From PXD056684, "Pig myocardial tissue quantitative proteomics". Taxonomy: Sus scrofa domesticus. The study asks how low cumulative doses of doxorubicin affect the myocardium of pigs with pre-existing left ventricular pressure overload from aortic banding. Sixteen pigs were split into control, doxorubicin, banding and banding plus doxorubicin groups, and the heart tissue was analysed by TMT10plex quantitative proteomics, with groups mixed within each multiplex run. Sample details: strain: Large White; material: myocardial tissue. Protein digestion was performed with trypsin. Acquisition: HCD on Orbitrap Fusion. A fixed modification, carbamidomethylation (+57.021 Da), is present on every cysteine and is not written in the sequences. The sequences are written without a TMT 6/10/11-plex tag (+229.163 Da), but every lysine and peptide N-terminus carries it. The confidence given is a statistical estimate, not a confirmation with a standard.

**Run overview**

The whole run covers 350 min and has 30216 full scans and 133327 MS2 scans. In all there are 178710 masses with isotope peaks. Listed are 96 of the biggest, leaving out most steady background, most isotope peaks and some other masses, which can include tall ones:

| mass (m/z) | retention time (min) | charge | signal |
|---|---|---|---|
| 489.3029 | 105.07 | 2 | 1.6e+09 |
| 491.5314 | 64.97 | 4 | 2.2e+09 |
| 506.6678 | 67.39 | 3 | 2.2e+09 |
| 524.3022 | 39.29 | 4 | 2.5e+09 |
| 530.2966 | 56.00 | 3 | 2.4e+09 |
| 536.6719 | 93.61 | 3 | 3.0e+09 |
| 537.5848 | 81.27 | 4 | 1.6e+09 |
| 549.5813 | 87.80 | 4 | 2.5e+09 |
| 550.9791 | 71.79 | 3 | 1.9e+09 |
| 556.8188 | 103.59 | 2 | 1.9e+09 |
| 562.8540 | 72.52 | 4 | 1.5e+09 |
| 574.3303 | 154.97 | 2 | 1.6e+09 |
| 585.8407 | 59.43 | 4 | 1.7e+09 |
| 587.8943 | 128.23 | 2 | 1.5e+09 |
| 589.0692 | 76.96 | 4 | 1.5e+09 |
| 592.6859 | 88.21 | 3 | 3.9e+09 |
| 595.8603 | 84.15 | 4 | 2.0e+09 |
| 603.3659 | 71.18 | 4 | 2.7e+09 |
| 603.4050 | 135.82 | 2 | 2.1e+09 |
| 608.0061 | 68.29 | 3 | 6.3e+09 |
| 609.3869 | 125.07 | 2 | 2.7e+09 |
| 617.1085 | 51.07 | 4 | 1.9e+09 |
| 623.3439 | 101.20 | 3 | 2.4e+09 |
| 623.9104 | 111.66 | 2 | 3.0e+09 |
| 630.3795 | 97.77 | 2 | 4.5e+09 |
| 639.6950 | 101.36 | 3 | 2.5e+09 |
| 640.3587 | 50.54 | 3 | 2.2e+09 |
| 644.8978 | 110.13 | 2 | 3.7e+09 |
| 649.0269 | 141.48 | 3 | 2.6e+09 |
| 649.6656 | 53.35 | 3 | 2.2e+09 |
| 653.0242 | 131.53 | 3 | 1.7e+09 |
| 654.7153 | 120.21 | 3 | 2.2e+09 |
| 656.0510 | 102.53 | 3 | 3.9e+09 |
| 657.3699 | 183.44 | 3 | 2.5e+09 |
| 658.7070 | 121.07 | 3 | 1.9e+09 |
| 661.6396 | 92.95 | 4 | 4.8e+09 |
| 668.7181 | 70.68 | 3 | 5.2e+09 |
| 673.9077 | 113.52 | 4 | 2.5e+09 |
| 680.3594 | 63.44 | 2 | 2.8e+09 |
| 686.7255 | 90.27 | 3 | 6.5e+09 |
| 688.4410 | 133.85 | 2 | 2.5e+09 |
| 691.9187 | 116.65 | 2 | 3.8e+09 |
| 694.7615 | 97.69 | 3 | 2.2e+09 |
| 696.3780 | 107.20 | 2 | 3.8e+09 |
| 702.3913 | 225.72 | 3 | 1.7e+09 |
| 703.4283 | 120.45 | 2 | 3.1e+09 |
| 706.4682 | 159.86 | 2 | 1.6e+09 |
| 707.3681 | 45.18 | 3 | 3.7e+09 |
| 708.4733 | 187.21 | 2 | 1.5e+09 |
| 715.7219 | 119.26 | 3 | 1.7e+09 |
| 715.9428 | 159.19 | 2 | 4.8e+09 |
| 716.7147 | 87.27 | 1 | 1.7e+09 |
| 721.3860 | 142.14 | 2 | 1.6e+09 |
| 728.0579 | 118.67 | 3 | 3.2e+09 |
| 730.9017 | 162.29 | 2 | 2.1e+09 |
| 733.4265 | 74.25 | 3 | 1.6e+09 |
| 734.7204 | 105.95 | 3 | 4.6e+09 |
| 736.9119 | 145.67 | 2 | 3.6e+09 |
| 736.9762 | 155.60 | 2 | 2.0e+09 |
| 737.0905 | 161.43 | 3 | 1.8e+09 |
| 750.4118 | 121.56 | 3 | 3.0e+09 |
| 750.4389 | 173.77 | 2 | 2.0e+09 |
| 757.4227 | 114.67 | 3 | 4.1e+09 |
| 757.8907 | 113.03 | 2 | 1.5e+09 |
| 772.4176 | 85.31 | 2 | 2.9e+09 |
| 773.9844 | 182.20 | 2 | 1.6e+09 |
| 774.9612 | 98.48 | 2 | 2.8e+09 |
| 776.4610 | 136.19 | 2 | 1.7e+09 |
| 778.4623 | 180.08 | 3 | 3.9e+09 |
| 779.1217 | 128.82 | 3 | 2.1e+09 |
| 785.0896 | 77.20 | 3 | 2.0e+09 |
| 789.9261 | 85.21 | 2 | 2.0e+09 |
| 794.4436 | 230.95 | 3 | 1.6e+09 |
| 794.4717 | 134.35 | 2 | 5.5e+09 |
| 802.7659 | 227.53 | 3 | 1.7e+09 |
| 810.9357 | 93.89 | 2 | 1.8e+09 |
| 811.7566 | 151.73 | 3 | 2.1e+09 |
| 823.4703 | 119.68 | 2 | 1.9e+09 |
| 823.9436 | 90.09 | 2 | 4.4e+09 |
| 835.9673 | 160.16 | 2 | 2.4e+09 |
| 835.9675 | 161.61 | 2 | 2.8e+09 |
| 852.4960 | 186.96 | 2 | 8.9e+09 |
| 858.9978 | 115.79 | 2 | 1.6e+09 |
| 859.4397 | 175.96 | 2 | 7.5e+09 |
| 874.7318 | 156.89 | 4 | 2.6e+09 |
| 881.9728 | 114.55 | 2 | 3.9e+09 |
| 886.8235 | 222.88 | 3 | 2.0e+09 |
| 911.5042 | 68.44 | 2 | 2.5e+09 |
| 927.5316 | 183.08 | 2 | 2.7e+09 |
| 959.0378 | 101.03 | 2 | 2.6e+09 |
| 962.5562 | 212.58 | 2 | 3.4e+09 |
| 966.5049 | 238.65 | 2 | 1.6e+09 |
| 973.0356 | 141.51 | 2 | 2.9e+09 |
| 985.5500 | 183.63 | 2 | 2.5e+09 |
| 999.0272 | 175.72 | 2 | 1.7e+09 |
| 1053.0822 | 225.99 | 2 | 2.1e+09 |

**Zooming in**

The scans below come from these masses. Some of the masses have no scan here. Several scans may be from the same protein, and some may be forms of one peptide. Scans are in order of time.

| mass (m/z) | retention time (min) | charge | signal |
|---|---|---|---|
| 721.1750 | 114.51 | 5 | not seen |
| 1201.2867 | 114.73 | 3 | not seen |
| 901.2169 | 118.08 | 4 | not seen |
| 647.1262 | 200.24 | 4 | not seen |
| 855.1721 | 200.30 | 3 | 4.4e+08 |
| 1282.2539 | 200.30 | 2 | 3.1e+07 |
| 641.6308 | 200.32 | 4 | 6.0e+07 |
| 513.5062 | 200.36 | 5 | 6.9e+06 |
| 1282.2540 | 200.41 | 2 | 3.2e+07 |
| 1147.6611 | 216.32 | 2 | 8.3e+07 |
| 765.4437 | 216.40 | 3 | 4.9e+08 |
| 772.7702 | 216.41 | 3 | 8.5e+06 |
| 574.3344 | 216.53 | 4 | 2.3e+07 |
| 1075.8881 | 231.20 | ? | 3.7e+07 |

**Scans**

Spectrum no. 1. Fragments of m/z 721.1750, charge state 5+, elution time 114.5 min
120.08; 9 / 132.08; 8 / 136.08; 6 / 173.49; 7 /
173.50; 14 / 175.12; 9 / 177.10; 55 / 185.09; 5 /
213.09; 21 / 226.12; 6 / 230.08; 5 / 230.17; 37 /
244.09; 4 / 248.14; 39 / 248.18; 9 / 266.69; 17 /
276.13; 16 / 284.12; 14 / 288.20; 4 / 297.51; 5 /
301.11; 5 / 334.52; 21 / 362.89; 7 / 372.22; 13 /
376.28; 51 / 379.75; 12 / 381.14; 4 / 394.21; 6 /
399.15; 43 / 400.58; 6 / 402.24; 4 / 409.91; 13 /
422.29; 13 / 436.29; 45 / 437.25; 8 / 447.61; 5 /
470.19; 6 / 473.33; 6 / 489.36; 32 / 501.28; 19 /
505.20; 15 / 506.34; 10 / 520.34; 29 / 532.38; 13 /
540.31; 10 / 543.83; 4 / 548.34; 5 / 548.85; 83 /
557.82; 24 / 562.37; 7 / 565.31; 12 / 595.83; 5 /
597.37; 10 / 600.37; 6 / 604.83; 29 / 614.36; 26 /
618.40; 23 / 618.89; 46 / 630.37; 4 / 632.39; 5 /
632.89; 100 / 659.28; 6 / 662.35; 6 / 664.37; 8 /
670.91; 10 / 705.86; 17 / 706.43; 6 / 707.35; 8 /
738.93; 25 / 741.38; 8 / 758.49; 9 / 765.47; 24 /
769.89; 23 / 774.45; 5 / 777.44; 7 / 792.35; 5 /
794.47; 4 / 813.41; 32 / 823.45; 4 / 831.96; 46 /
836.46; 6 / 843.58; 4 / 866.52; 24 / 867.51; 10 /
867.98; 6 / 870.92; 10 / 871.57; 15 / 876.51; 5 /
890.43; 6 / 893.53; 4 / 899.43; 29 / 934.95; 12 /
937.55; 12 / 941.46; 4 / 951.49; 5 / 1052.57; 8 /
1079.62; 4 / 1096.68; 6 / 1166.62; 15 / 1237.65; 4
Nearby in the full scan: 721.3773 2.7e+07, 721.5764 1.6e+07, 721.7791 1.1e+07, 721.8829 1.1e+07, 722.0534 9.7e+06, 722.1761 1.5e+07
Ion assignments: 376.28: y1 +K, 532.38: y2 +R, 266.69: y2++, 794.47: y4 +FD, 893.53: y5 +V, 1079.62: y6 +W, 540.31: y6++, 604.83: y7++ +E, 662.35: y8++ +D, 705.86: y9++ +S, 741.38: y10++ +A, 769.89: y11++ +G, 813.41: y12++ +S, 870.92: y13++ +D, 899.43: y14++ +G, 934.95: y15++ +A, 758.49: b3 +GNK, 379.75: b3++, 871.57: b4 +I, 436.29: b4++, 520.34: b6++ +PA, 1096.68: b7 +G, 548.85: b7++, 597.37: b8++ +P, 632.89: b9++ +A, 738.93: b11++ +PD, 774.45: b12++ +A, 831.96: b13++ +D, 630.37: y3-NH3, 777.44: y4-NH3, 876.51: y5-NH3, 595.83: y7-H2O++, 890.43: y14-H2O++, 823.45: b13-NH3++, 843.58: a4, 185.09: PD-CO internal, 213.09: PD internal, 226.12: PAG internal, 244.09: AGD internal, 284.12: APD internal, 394.21: PAGPA internal, 399.15: PDAD internal, 470.19: PDADA internal, 120.08: imm F, 230.17: tag ion
Shortlist:
  GNKIPAGPAPDADAAGDSGASDEWVFDRK [near certain, 99%]

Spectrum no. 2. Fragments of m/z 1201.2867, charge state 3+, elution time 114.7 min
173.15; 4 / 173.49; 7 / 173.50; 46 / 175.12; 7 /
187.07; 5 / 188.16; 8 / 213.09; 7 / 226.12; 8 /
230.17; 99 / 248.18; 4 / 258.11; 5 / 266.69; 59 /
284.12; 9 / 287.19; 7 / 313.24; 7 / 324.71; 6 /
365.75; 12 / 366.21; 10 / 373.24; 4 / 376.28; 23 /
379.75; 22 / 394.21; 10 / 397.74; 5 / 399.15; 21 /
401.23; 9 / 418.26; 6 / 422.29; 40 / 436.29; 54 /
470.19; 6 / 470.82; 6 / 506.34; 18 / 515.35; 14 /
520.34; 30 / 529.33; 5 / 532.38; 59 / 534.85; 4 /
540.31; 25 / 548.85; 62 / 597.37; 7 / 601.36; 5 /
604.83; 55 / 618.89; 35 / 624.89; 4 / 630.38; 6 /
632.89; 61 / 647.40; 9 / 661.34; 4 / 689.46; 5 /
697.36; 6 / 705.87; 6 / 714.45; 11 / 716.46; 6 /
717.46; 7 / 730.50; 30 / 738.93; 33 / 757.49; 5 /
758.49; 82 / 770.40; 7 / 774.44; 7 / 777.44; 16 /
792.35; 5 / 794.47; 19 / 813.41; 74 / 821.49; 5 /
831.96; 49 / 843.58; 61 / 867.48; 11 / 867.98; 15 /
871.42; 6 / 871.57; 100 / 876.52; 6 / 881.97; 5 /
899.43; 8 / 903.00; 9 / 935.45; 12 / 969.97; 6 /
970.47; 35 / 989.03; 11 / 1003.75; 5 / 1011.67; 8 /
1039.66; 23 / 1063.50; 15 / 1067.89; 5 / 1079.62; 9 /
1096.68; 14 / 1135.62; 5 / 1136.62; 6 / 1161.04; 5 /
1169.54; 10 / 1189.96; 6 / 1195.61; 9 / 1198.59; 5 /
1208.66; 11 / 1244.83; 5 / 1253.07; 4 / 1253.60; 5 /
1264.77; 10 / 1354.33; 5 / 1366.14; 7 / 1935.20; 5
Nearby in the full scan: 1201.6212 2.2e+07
Same neutral mass as scan 1, in a different charge state and at about the same time. Shared peaks include scan 1's y2++, y4, y6, y6++, y7++, y9++, y12++ and y14++.
Ion assignments: 376.28: y1 +K, 532.38: y2 +R, 266.69: y2++, 647.40: y3 +D, 794.47: y4 +F, 397.74: y4++, 1079.62: y6 +WV, 540.31: y6++, 1208.66: y7 +E, 604.83: y7++, 705.87: y9++ +SD, 813.41: y12++ +SGA, 899.43: y14++ +GD, 970.47: y16++ +AA, 1063.50: y18++ +AD, 1169.54: y20++ +PD, 1253.60: y22++ +PA, 1366.14: y25++ +PAG, 287.19: b1 +G, 401.23: b2 +N, 758.49: b3 +K, 379.75: b3++, 871.57: b4 +I, 436.29: b4++, 1039.66: b6 +PA, 520.34: b6++, 1096.68: b7 +G, 548.85: b7++, 597.37: b8++ +P, 1264.77: b9 +A, 632.89: b9++, 738.93: b11++ +PD, 774.44: b12++ +A, 831.96: b13++ +D, 867.48: b14++ +A, 903.00: b15++ +A, 989.03: b17++ +GD, 515.35: y2-NH3, 630.38: y3-NH3, 777.44: y4-NH3, 876.52: y5-NH3, 1161.04: y20-NH3++, 373.24: a2, 730.50: a3, 843.58: a4, 1011.67: a6, 1195.61: p-NH3+++, 187.07: DA internal, 213.09: PD internal, 226.12: PAG internal, 258.11: ADA internal, 284.12: APD internal, 394.21: PAGPA internal, 399.15: PDAD internal, 470.19: PDADA internal, 230.17: tag ion, 867.98: b14++ iso1
Shortlist:
  GNKIPAGPAPDADAAGDSGASDEWVFDRK [near certain, 99%]

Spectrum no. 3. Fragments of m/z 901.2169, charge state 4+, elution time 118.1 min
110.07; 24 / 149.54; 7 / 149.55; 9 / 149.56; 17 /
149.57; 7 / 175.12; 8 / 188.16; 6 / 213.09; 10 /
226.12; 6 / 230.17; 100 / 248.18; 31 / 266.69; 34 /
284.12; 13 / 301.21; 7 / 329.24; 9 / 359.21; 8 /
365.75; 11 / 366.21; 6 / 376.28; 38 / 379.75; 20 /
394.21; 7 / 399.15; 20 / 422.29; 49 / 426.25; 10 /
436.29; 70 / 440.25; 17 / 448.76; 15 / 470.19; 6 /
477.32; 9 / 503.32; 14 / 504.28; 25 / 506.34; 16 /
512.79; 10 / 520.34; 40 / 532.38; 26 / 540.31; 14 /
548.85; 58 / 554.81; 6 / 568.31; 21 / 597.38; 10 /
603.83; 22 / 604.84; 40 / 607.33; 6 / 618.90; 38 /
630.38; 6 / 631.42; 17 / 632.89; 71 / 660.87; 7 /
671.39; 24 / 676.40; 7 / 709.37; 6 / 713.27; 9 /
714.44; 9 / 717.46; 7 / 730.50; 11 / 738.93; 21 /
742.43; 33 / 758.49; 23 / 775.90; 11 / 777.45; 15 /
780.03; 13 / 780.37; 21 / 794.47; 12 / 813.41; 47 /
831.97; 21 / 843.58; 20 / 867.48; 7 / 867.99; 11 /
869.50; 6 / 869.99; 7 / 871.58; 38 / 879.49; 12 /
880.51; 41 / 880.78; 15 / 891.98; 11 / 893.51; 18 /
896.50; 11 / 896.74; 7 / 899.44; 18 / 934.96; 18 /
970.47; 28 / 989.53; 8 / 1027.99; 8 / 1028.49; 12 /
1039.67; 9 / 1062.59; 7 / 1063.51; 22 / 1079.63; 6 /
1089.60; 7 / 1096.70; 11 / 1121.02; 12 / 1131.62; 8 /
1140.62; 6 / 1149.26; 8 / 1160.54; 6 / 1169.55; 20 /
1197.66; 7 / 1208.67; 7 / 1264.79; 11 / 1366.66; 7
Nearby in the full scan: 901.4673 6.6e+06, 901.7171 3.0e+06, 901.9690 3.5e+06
The same neutral mass as scan 1, in a different charge state, but 4 min later. Recurring here: that scan's y2++, y4, y6, y6++, y7++, y12++, y14++ and y15++.
Ion assignments: 376.28: y1 +K, 532.38: y2 +R, 266.69: y2++, 794.47: y4 +FD, 1079.63: y6 +WV, 540.31: y6++, 1208.67: y7 +E, 604.84: y7++, 813.41: y12++, 899.44: y14++ +GD, 934.96: y15++ +A, 970.47: y16++ +A, 1027.99: y17++ +D, 1063.51: y18++ +A, 1121.02: y19++ +D, 1169.55: y20++ +P, 780.03: y20+++, 758.49: b3 +GNK, 379.75: b3++, 871.58: b4 +I, 436.29: b4++, 1039.67: b6 +PA, 520.34: b6++, 1096.70: b7 +G, 548.85: b7++, 597.38: b8++ +P, 1264.79: b9 +A, 632.89: b9++, 738.93: b11++ +PD, 831.97: b13++ +AD, 867.48: b14++ +A, 630.38: y3-NH3, 777.45: y4-NH3, 1160.54: y20-H2O++, 730.50: a3, 843.58: a4, 213.09: PD internal, 226.12: PAG internal, 284.12: APD internal, 394.21: PAGPA internal, 399.15: PDAD internal, 470.19: PDADA internal, 230.17: tag ion, 780.37: y20+++ iso1, 867.99: b14++ iso1, 1028.49: y17++ iso1
Shortlist:
  GNKIPAGPAPDADAAGDSGASDEWVFDRK [near certain, 99%]

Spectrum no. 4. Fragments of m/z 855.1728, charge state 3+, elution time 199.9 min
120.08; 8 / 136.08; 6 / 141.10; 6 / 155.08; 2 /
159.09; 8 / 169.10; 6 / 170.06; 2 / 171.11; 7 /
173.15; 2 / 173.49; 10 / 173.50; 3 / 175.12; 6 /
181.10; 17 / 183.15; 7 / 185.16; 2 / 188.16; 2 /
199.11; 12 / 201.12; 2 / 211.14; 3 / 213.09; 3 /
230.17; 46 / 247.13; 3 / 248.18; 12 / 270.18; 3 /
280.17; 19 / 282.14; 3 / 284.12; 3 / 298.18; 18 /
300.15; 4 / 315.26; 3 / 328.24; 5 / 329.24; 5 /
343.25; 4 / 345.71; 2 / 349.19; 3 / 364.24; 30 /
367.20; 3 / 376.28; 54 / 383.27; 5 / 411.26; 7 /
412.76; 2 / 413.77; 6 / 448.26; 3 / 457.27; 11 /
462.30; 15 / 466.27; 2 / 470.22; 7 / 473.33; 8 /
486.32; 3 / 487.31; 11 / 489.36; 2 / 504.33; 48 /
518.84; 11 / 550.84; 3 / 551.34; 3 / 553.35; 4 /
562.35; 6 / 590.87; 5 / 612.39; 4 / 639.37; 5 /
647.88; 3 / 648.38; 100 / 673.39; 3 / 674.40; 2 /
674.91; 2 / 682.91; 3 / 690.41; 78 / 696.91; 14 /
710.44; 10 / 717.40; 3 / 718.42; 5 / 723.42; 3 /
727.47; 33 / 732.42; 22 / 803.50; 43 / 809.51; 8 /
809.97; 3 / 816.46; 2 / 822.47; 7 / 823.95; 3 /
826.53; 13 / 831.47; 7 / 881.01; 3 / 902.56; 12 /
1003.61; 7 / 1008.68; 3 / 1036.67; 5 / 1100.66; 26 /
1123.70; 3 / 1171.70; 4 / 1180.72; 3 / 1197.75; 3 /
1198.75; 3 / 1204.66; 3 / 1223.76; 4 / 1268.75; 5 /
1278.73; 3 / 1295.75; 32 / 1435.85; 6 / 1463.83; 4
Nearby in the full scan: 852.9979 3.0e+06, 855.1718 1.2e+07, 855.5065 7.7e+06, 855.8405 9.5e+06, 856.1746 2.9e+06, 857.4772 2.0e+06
Ion assignments: 376.28: y1 +K, 504.33: y2 +Q, 690.41: y3 +W, 345.71: y3++, 803.50: y4 +I, 902.56: y5 +V, 1003.61: y6 +T, 1100.66: y7 +P, 550.84: y7++, 1171.70: y8 +A, 1268.75: y9 +P, 343.25: b1 +L, 727.47: b4 +RLD, 364.24: b4++, 826.53: b5 +V, 413.77: b5++, 462.30: b6++ +P, 1036.67: b7 +I, 518.84: b7++, 1123.70: b8 +S, 562.35: b8++, 1180.72: b9 +G, 590.87: b9++, 1295.75: b10 +D, 648.38: b10++, 696.91: b11++ +P, 1463.83: b12 +A, 732.42: b12++, 831.47: b14++ +PT, 881.01: b15++ +V, 486.32: y2-H2O, 487.31: y2-NH3, 673.39: y3-NH3, 710.44: b4-NH3, 809.51: b5-NH3, 553.35: b8-H2O++, 1278.73: b10-NH3, 639.37: b10-H2O++, 723.42: b12-H2O++, 822.47: b14-H2O++, 315.26: a1, 1008.68: a7, 1435.85: a12, 141.10: PA-CO internal, 169.10: PA internal, 171.11: PT-CO internal, 181.10: PT-H2O internal, 183.15: PI-CO internal, 199.11: PT internal, 201.12: IS internal, 211.14: PI internal, 213.09: DP internal, 280.17: PIS-H2O internal, 284.12: DPA internal, 298.18: PIS internal, 367.20: PAPT internal, 411.26: PTVI internal, 466.27: PAPTV internal, 470.22: PISGD internal, 159.09: imm W, 230.17: tag ion, 551.34: y7++ iso1
Shortlist:
  LRLDVPISGDPAPTVIWQK [near certain, 99%]

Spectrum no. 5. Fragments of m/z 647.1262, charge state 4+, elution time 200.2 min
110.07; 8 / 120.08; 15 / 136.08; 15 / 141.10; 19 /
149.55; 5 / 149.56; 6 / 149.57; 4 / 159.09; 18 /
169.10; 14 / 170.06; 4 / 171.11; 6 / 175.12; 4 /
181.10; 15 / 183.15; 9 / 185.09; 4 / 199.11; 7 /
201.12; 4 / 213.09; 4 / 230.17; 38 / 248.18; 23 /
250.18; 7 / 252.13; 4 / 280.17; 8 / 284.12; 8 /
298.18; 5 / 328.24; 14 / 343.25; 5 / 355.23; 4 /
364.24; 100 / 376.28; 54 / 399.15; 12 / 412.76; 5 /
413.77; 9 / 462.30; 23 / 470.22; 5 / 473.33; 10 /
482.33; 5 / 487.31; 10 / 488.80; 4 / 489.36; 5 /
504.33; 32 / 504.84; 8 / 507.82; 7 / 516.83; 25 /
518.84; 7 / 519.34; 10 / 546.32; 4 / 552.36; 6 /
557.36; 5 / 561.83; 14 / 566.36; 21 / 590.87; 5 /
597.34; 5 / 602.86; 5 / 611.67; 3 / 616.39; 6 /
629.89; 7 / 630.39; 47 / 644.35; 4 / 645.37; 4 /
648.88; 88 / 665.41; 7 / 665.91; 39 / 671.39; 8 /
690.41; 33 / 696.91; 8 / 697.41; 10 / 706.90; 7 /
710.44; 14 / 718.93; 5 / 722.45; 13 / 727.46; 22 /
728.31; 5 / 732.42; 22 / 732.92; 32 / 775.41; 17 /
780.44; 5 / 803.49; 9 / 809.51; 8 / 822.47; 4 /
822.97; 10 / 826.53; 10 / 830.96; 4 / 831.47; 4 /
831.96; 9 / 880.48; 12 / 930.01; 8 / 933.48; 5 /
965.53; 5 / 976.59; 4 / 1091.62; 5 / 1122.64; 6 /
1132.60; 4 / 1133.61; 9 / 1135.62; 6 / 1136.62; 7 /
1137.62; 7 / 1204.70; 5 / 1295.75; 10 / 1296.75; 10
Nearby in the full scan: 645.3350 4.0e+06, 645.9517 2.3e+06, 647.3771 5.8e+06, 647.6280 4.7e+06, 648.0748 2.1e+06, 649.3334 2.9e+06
Ion assignments: nothing assigned
Shortlist: no reliable match

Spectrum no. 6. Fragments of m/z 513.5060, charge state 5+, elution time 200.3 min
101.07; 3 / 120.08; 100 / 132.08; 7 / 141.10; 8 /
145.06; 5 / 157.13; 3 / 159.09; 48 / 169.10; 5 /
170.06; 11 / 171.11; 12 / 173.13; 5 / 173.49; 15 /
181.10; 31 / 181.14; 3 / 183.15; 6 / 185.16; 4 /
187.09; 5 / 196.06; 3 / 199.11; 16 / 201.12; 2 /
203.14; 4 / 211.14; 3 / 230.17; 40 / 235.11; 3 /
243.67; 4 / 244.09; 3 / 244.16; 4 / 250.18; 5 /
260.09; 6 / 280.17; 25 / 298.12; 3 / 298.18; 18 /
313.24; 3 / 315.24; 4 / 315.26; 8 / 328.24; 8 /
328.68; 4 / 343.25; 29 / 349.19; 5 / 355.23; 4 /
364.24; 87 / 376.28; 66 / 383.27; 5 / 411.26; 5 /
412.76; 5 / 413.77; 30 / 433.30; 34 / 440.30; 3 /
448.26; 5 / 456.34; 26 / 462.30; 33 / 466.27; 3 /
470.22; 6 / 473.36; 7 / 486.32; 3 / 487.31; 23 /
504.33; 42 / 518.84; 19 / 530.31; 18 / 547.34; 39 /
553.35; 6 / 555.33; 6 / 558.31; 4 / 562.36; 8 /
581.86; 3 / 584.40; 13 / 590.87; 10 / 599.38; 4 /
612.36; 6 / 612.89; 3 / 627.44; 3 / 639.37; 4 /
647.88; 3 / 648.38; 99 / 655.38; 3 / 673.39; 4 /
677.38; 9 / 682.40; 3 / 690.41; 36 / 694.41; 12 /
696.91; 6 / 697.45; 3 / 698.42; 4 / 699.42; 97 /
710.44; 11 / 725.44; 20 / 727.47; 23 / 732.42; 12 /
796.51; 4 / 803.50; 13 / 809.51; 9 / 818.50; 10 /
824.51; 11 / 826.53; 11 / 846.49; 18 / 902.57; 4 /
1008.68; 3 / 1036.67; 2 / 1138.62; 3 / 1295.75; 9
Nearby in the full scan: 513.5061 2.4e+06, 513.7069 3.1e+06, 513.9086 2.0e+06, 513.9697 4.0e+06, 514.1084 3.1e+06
The same neutral mass as scan 4, in a different charge state and at about the same time. The peaks in common include scan 4's b10++, b11++, b12++, y1, y2, y3, y4 and y5.
Ion assignments: 376.28: y1 +K, 504.33: y2 +Q, 690.41: y3 +W, 803.50: y4 +I, 902.57: y5 +V, 343.25: b1 +L, 250.18: b2++ +R, 727.47: b4 +LD, 364.24: b4++, 826.53: b5 +V, 413.77: b5++, 462.30: b6++ +P, 1036.67: b7 +I, 518.84: b7++, 562.36: b8++ +S, 590.87: b9++ +G, 1295.75: b10 +D, 648.38: b10++, 696.91: b11++ +P, 732.42: b12++ +A, 486.32: y2-H2O, 487.31: y2-NH3, 244.16: y2-NH3++, 673.39: y3-NH3, 710.44: b4-NH3, 355.23: b4-H2O++, 809.51: b5-NH3, 553.35: b8-H2O++, 581.86: b9-H2O++, 639.37: b10-H2O++, 315.26: a1, 1008.68: a7, 141.10: PA-CO internal, 145.06: SG internal, 169.10: PA internal, 171.11: PT-CO internal, 173.13: IS-CO internal, 181.10: PT-H2O internal, 183.15: PI-CO internal, 199.11: PT internal, 201.12: IS internal, 211.14: PI internal, 260.09: SGD internal, 280.17: PIS-H2O internal, 298.18: PIS internal, 411.26: PTVI internal, 466.27: PAPTV internal, 470.22: PISGD internal, 101.07: imm Q, 159.09: imm W, 230.17: tag ion
Shortlist:
  LRLDVPISGDPAPTVIWQK [near certain, 99%]
Likely also present: LLQDFFNGK (3+), giving 433.30: y2, 456.34: b2, 547.34: y3, 584.40: b3, 694.41: y4, 699.42: b4, 846.49: b5

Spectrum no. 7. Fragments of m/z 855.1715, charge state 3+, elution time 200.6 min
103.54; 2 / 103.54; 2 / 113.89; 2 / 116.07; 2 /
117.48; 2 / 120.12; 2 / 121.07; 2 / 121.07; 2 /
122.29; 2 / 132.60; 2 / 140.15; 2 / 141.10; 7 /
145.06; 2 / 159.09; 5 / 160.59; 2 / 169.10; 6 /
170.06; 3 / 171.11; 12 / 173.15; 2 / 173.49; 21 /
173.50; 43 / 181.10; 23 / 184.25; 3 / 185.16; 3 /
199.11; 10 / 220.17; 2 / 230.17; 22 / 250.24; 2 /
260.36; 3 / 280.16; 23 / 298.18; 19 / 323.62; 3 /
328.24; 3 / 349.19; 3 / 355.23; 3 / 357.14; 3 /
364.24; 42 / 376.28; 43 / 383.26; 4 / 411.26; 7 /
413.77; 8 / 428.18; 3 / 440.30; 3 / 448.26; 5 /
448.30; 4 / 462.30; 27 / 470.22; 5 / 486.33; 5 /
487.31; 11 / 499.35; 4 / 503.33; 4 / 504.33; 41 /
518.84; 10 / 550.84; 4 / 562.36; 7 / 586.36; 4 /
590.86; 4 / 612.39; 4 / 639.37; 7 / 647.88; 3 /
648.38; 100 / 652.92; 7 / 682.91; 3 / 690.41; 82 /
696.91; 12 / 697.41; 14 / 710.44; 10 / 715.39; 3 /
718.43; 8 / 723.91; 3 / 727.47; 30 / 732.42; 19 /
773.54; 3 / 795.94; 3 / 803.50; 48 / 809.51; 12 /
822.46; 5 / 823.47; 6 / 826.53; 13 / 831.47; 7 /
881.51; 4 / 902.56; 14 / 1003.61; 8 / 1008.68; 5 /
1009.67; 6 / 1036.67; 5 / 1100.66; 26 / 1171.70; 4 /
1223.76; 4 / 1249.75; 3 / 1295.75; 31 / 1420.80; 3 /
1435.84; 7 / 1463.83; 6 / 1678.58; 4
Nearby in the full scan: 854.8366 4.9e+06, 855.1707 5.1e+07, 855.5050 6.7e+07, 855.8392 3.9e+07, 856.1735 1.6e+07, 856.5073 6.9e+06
The same neutral mass as scan 6, at another charge and at about the same time. The peaks in common include scan 6's b10++, b11++, b12++, y1, y2, y3, y4 and y5.
Ion assignments: 376.28: y1 +K, 504.33: y2 +Q, 690.41: y3 +W, 803.50: y4 +I, 902.56: y5 +V, 1003.61: y6 +T, 1100.66: y7 +P, 550.84: y7++, 1171.70: y8 +A, 586.36: y8++, 499.35: b2 +LR, 727.47: b4 +LD, 364.24: b4++, 826.53: b5 +V, 413.77: b5++, 462.30: b6++ +P, 1036.67: b7 +I, 518.84: b7++, 562.36: b8++ +S, 590.86: b9++ +G, 1295.75: b10 +D, 648.38: b10++, 696.91: b11++ +P, 1463.83: b12 +A, 732.42: b12++, 831.47: b14++ +PT, 486.33: y2-H2O, 487.31: y2-NH3, 710.44: b4-NH3, 355.23: b4-H2O++, 809.51: b5-NH3, 639.37: b10-H2O++, 723.91: b12-NH3++, 822.46: b14-H2O++, 1008.68: a7, 1435.84: a12, 141.10: PA-CO internal, 145.06: SG internal, 169.10: PA internal, 171.11: PT-CO internal, 181.10: PT-H2O internal, 199.11: PT internal, 280.16: PIS-H2O internal, 298.18: PIS internal, 357.14: SGDP internal, 411.26: PTVI internal, 470.22: PISGD internal, 159.09: imm W, 230.17: tag ion, 697.41: b11++ iso1
Shortlist:
  LRLDVPISGDPAPTVIWQK [near certain, 99%]

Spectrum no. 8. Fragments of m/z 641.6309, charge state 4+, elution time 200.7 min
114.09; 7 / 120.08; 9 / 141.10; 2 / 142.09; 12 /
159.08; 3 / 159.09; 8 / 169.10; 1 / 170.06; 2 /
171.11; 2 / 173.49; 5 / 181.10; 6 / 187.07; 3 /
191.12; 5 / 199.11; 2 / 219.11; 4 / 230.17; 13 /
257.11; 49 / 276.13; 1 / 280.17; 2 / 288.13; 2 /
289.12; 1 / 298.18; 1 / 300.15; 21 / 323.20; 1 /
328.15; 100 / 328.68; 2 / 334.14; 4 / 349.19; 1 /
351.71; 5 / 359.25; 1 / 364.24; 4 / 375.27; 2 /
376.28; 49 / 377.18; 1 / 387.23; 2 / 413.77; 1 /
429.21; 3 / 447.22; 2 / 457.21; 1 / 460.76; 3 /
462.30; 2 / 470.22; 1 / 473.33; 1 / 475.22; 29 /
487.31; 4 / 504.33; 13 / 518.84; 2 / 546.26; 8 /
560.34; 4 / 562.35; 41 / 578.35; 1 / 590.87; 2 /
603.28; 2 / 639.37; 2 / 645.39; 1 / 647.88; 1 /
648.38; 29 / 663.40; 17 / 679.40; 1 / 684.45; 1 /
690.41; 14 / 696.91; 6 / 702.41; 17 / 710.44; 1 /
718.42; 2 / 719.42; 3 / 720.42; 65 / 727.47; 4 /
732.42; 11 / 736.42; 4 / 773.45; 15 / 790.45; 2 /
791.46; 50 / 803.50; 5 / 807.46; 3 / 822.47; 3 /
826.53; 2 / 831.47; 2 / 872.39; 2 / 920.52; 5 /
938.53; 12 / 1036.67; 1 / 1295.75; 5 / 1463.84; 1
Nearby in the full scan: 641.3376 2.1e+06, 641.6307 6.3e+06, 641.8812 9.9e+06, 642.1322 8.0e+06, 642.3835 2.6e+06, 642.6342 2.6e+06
Same neutral mass as scan 6, in a different charge state and at about the same time. The peaks in common include that scan's b10, b10++, b11++, b12++, y1, y2, y3 and y4.
Ion assignments: 376.28: y1 +K, 504.33: y2 +Q, 690.41: y3 +W, 803.50: y4 +I, 727.47: b4, 364.24: b4++, 826.53: b5 +V, 413.77: b5++, 462.30: b6++ +P, 1036.67: b7 +I, 518.84: b7++, 562.35: b8++ +S, 590.87: b9++ +G, 1295.75: b10 +D, 648.38: b10++, 696.91: b11++ +P, 1463.84: b12 +A, 732.42: b12++, 831.47: b14++ +PT, 359.25: y1-NH3, 487.31: y2-NH3, 710.44: b4-NH3, 639.37: b10-H2O++, 822.47: b14-H2O++, 280.17: PIS-H2O internal, 298.18: PIS internal, 470.22: PISGD internal, 159.09: imm W, 230.17: tag ion
Shortlist:
  LRLDVPISGDPAPTVIWQK [near certain, 99%]

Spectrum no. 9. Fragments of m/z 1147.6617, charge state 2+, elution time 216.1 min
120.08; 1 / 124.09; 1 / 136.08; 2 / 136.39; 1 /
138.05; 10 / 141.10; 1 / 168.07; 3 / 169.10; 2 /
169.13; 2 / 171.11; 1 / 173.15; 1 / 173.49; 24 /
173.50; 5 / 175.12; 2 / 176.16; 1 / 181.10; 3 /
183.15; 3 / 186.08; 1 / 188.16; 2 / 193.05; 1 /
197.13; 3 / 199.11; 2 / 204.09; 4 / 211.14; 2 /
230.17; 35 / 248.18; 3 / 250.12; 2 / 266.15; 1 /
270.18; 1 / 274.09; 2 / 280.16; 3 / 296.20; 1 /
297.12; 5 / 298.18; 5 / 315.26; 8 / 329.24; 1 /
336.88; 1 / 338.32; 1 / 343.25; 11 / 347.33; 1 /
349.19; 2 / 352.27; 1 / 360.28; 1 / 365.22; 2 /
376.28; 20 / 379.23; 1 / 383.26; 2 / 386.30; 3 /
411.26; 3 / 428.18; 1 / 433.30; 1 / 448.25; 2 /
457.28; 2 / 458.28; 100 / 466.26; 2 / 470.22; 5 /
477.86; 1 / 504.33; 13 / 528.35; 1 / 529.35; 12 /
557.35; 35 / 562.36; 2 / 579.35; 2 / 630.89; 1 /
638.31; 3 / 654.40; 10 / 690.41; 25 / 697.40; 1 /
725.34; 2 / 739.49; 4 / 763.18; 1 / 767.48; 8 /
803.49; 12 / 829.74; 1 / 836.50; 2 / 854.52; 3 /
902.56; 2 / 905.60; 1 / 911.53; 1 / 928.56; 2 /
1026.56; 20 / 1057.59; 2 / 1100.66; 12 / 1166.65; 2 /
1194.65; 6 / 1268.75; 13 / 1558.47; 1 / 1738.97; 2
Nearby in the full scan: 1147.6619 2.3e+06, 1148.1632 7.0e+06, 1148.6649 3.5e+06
Relative to scan 7, the neutral mass is about 269.18 Da lighter. The peaks in common include that scan's y1, y2, y3, y4, y5 and y7. Shifted by that mass: scan 7's b4 to 458.28 (b2 here), b5 to 557.35 (b3 here), b7 to 767.48 (b5 here), b10 to 1026.56 (b8 here), b12 to 1194.65 (b10 here).
Ion assignments: 376.28: y1 +K, 504.33: y2 +Q, 690.41: y3 +W, 803.49: y4 +I, 902.56: y5 +V, 1100.66: y7 +PT, 1268.75: y9 +PA, 343.25: b1 +L, 458.28: b2 +D, 557.35: b3 +V, 654.40: b4 +P, 767.48: b5 +I, 854.52: b6 +S, 911.53: b7 +G, 1026.56: b8 +D, 1194.65: b10 +PA, 836.50: b6-H2O, 315.26: a1, 529.35: a3, 739.49: a5, 1166.65: a10, 141.10: PA-CO internal, 169.10: PA internal, 169.13: VP-CO internal, 171.11: PT-CO internal, 181.10: PT-H2O internal, 183.15: PI-CO internal, 197.13: VP internal, 199.11: PT internal, 211.14: PI internal, 266.15: PAP internal, 280.16: PIS-H2O internal, 298.18: PIS internal, 411.26: PTVI internal, 466.26: PAPTV internal, 470.22: PISGD internal, 579.35: PAPTVI internal, 230.17: tag ion
Shortlist:
  LDVPISGDPAPTVIWQK [near certain, 99%]

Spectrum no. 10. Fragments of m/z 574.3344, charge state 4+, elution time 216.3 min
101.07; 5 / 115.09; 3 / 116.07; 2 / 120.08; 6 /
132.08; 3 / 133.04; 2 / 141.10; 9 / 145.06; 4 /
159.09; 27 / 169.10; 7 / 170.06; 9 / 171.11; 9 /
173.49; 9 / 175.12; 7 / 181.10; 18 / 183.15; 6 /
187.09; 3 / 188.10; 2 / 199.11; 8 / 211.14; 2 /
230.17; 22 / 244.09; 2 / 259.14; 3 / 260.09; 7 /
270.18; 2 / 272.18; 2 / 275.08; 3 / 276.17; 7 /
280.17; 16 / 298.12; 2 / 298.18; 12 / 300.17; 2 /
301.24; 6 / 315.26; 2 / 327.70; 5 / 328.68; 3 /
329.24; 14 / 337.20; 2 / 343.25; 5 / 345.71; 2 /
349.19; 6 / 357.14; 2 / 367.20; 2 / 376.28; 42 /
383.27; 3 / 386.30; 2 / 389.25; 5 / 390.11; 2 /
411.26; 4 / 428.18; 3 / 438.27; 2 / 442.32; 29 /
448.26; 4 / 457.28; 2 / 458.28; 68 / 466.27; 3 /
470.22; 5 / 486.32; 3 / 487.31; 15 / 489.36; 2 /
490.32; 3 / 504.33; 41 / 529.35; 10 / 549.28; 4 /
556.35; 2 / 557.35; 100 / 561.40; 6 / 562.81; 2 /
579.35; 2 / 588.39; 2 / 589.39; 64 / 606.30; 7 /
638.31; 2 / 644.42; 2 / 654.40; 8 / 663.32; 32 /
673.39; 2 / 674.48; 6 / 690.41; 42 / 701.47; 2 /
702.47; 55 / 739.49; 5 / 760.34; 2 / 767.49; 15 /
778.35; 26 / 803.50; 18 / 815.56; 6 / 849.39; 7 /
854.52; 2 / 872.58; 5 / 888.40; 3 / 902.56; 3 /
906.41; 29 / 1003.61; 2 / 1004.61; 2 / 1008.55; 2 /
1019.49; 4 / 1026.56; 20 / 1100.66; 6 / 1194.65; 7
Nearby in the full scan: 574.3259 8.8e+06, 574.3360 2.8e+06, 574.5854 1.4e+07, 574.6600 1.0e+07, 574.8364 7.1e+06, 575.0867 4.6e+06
Same neutral mass as scan 9, at another charge and at about the same time. The peaks in common include scan 9's b8, b10, y1, y2, y3, y4, y5 and y7.
Ion assignments: 376.28: y1 +K, 504.33: y2 +Q, 690.41: y3 +W, 345.71: y3++, 803.50: y4 +I, 902.56: y5 +V, 1003.61: y6 +T, 1100.66: y7 +P, 343.25: b1 +L, 458.28: b2 +D, 557.35: b3 +V, 654.40: b4 +P, 767.49: b5 +I, 854.52: b6 +S, 1026.56: b8 +GD, 1194.65: b10 +PA, 486.32: y2-H2O, 487.31: y2-NH3, 673.39: y3-NH3, 337.20: y3-NH3++, 1008.55: b8-H2O, 315.26: a1, 529.35: a3, 739.49: a5, 141.10: PA-CO internal, 145.06: SG internal, 169.10: PA internal, 171.11: PT-CO internal, 181.10: PT-H2O internal, 183.15: PI-CO internal, 199.11: PT internal, 211.14: PI internal, 260.09: SGD internal, 272.18: IW-CO internal, 280.17: PIS-H2O internal, 298.18: PIS internal, 300.17: IW internal, 357.14: SGDP internal, 367.20: PAPT internal, 411.26: PTVI internal, 466.27: PAPTV internal, 470.22: PISGD internal, 579.35: PAPTVI internal, 101.07: imm Q, 159.09: imm W, 230.17: tag ion, 1004.61: y6 iso1
Shortlist:
  LDVPISGDPAPTVIWQK [near certain, 99%]
Likely also present: VLFLLGADGGCITR (3+), giving 175.12: y1, 276.17: y2, 389.25: y3, 442.32: b2, 549.28: y4, 589.39: b3, 606.30: y5, 663.32: y6, 702.47: b4, 778.35: y7, 815.56: b5, 849.39: y8, 872.58: b6, 906.41: y9, 1019.49: y10

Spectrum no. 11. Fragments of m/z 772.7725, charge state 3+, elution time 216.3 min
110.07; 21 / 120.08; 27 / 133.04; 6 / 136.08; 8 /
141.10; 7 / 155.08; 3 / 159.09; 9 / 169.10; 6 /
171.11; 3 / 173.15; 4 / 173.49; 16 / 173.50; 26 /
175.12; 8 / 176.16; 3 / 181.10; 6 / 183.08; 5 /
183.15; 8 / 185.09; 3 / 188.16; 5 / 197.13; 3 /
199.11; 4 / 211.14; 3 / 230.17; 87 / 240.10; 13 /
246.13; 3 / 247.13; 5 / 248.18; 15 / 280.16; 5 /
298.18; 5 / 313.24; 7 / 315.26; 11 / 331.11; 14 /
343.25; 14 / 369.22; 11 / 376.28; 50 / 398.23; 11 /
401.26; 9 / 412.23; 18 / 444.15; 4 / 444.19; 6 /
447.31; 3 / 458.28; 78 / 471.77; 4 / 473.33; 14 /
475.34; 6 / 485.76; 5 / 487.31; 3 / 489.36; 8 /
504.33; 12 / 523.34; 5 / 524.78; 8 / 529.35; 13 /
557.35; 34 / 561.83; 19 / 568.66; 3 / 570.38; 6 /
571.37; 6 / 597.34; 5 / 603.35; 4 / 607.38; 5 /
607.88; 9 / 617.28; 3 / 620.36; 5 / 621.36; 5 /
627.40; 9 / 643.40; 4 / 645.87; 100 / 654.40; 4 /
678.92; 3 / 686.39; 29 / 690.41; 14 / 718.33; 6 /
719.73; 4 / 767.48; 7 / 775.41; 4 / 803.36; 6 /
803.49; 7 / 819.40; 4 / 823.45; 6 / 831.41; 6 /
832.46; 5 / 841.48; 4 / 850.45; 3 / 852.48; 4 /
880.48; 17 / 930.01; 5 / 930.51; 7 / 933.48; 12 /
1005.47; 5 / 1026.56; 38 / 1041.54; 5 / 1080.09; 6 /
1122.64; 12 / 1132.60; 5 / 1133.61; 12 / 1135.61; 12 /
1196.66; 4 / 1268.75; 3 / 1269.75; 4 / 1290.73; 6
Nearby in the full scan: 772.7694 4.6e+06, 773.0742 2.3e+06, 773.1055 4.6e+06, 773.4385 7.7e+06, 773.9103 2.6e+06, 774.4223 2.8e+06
Ion assignments: nothing assigned
Shortlist: none found

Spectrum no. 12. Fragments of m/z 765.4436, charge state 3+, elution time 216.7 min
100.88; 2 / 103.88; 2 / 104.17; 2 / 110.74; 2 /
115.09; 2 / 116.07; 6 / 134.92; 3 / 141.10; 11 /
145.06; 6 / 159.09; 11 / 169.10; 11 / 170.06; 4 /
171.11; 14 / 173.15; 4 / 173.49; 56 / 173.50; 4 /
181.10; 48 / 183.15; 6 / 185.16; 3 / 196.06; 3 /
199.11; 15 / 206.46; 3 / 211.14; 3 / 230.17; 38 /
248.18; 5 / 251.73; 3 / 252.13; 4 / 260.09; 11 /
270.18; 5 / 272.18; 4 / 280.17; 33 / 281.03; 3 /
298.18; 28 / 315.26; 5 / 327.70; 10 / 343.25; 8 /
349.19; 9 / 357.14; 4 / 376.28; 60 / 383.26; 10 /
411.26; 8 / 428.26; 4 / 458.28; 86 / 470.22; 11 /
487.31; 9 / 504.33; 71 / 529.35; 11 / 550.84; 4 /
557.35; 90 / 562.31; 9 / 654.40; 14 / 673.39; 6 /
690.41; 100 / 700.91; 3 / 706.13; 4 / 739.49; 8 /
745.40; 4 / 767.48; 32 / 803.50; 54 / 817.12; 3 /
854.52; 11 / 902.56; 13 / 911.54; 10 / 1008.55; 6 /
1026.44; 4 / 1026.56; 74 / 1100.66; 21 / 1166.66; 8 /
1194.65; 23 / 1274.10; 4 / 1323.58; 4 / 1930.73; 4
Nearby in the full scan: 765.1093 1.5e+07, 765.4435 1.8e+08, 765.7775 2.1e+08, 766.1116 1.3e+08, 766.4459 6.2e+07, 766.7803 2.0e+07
Same neutral mass as scan 9, at another charge. Shared peaks include scan 9's b8, b10, y1, y2, y3, y4, y5 and y7.
Ion assignments: 376.28: y1 +K, 504.33: y2 +Q, 690.41: y3 +W, 803.50: y4 +I, 902.56: y5 +V, 1100.66: y7 +PT, 550.84: y7++, 343.25: b1 +L, 458.28: b2 +D, 557.35: b3 +V, 654.40: b4 +P, 767.48: b5 +I, 854.52: b6 +S, 911.54: b7 +G, 1026.56: b8 +D, 1194.65: b10 +PA, 487.31: y2-NH3, 673.39: y3-NH3, 1008.55: b8-H2O, 315.26: a1, 529.35: a3, 739.49: a5, 1166.66: a10, 141.10: PA-CO internal, 145.06: SG internal, 169.10: PA internal, 171.11: PT-CO internal, 181.10: PT-H2O internal, 183.15: PI-CO internal, 199.11: PT internal, 211.14: PI internal, 260.09: SGD internal, 280.17: PIS-H2O internal, 298.18: PIS internal, 357.14: SGDP internal, 411.26: PTVI internal, 470.22: PISGD internal, 159.09: imm W, 230.17: tag ion
Shortlist:
  LDVPISGDPAPTVIWQK [near certain, 99%]

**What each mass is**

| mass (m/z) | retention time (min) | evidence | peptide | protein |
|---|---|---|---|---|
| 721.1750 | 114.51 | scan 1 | GNKIPAGPAPDADAAGDSGASDEWVFDRK | Myosin-binding protein C, cardiac-type (A0A8D0S2S8) |
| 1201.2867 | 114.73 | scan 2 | GNKIPAGPAPDADAAGDSGASDEWVFDRK | Myosin-binding protein C, cardiac-type (A0A8D0S2S8) |
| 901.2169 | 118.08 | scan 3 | GNKIPAGPAPDADAAGDSGASDEWVFDRK | Myosin-binding protein C, cardiac-type (A0A8D0S2S8) |
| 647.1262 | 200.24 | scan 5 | unknown | - |
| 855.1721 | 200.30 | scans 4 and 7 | LRLDVPISGDPAPTVIWQK | Myosin-binding protein C, cardiac-type (A0A8D0S2S8) |
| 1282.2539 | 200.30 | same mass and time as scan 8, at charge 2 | LRLDVPISGDPAPTVIWQK | Myosin-binding protein C, cardiac-type (A0A8D0S2S8) |
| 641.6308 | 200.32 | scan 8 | LRLDVPISGDPAPTVIWQK | Myosin-binding protein C, cardiac-type (A0A8D0S2S8) |
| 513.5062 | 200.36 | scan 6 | LRLDVPISGDPAPTVIWQK | Myosin-binding protein C, cardiac-type (A0A8D0S2S8) |
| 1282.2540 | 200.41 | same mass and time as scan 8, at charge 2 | LRLDVPISGDPAPTVIWQK | Myosin-binding protein C, cardiac-type (A0A8D0S2S8) |
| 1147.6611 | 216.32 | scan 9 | LDVPISGDPAPTVIWQK | Myosin-binding protein C, cardiac-type (A0A8D0S2S8) |
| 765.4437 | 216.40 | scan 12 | LDVPISGDPAPTVIWQK | Myosin-binding protein C, cardiac-type (A0A8D0S2S8) |
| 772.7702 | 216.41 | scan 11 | unknown | - |
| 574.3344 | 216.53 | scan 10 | LDVPISGDPAPTVIWQK | Myosin-binding protein C, cardiac-type (A0A8D0S2S8) |
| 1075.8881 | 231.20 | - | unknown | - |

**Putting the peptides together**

- Scans 1, 2, 3, 4, 6, 7, 8, 9, 10 and 12: 3 peptides of Myosin-binding protein C, cardiac-type (A0A8D0S2S8). These scans cover residues 665-683 and 688-716 of its 1274 residues.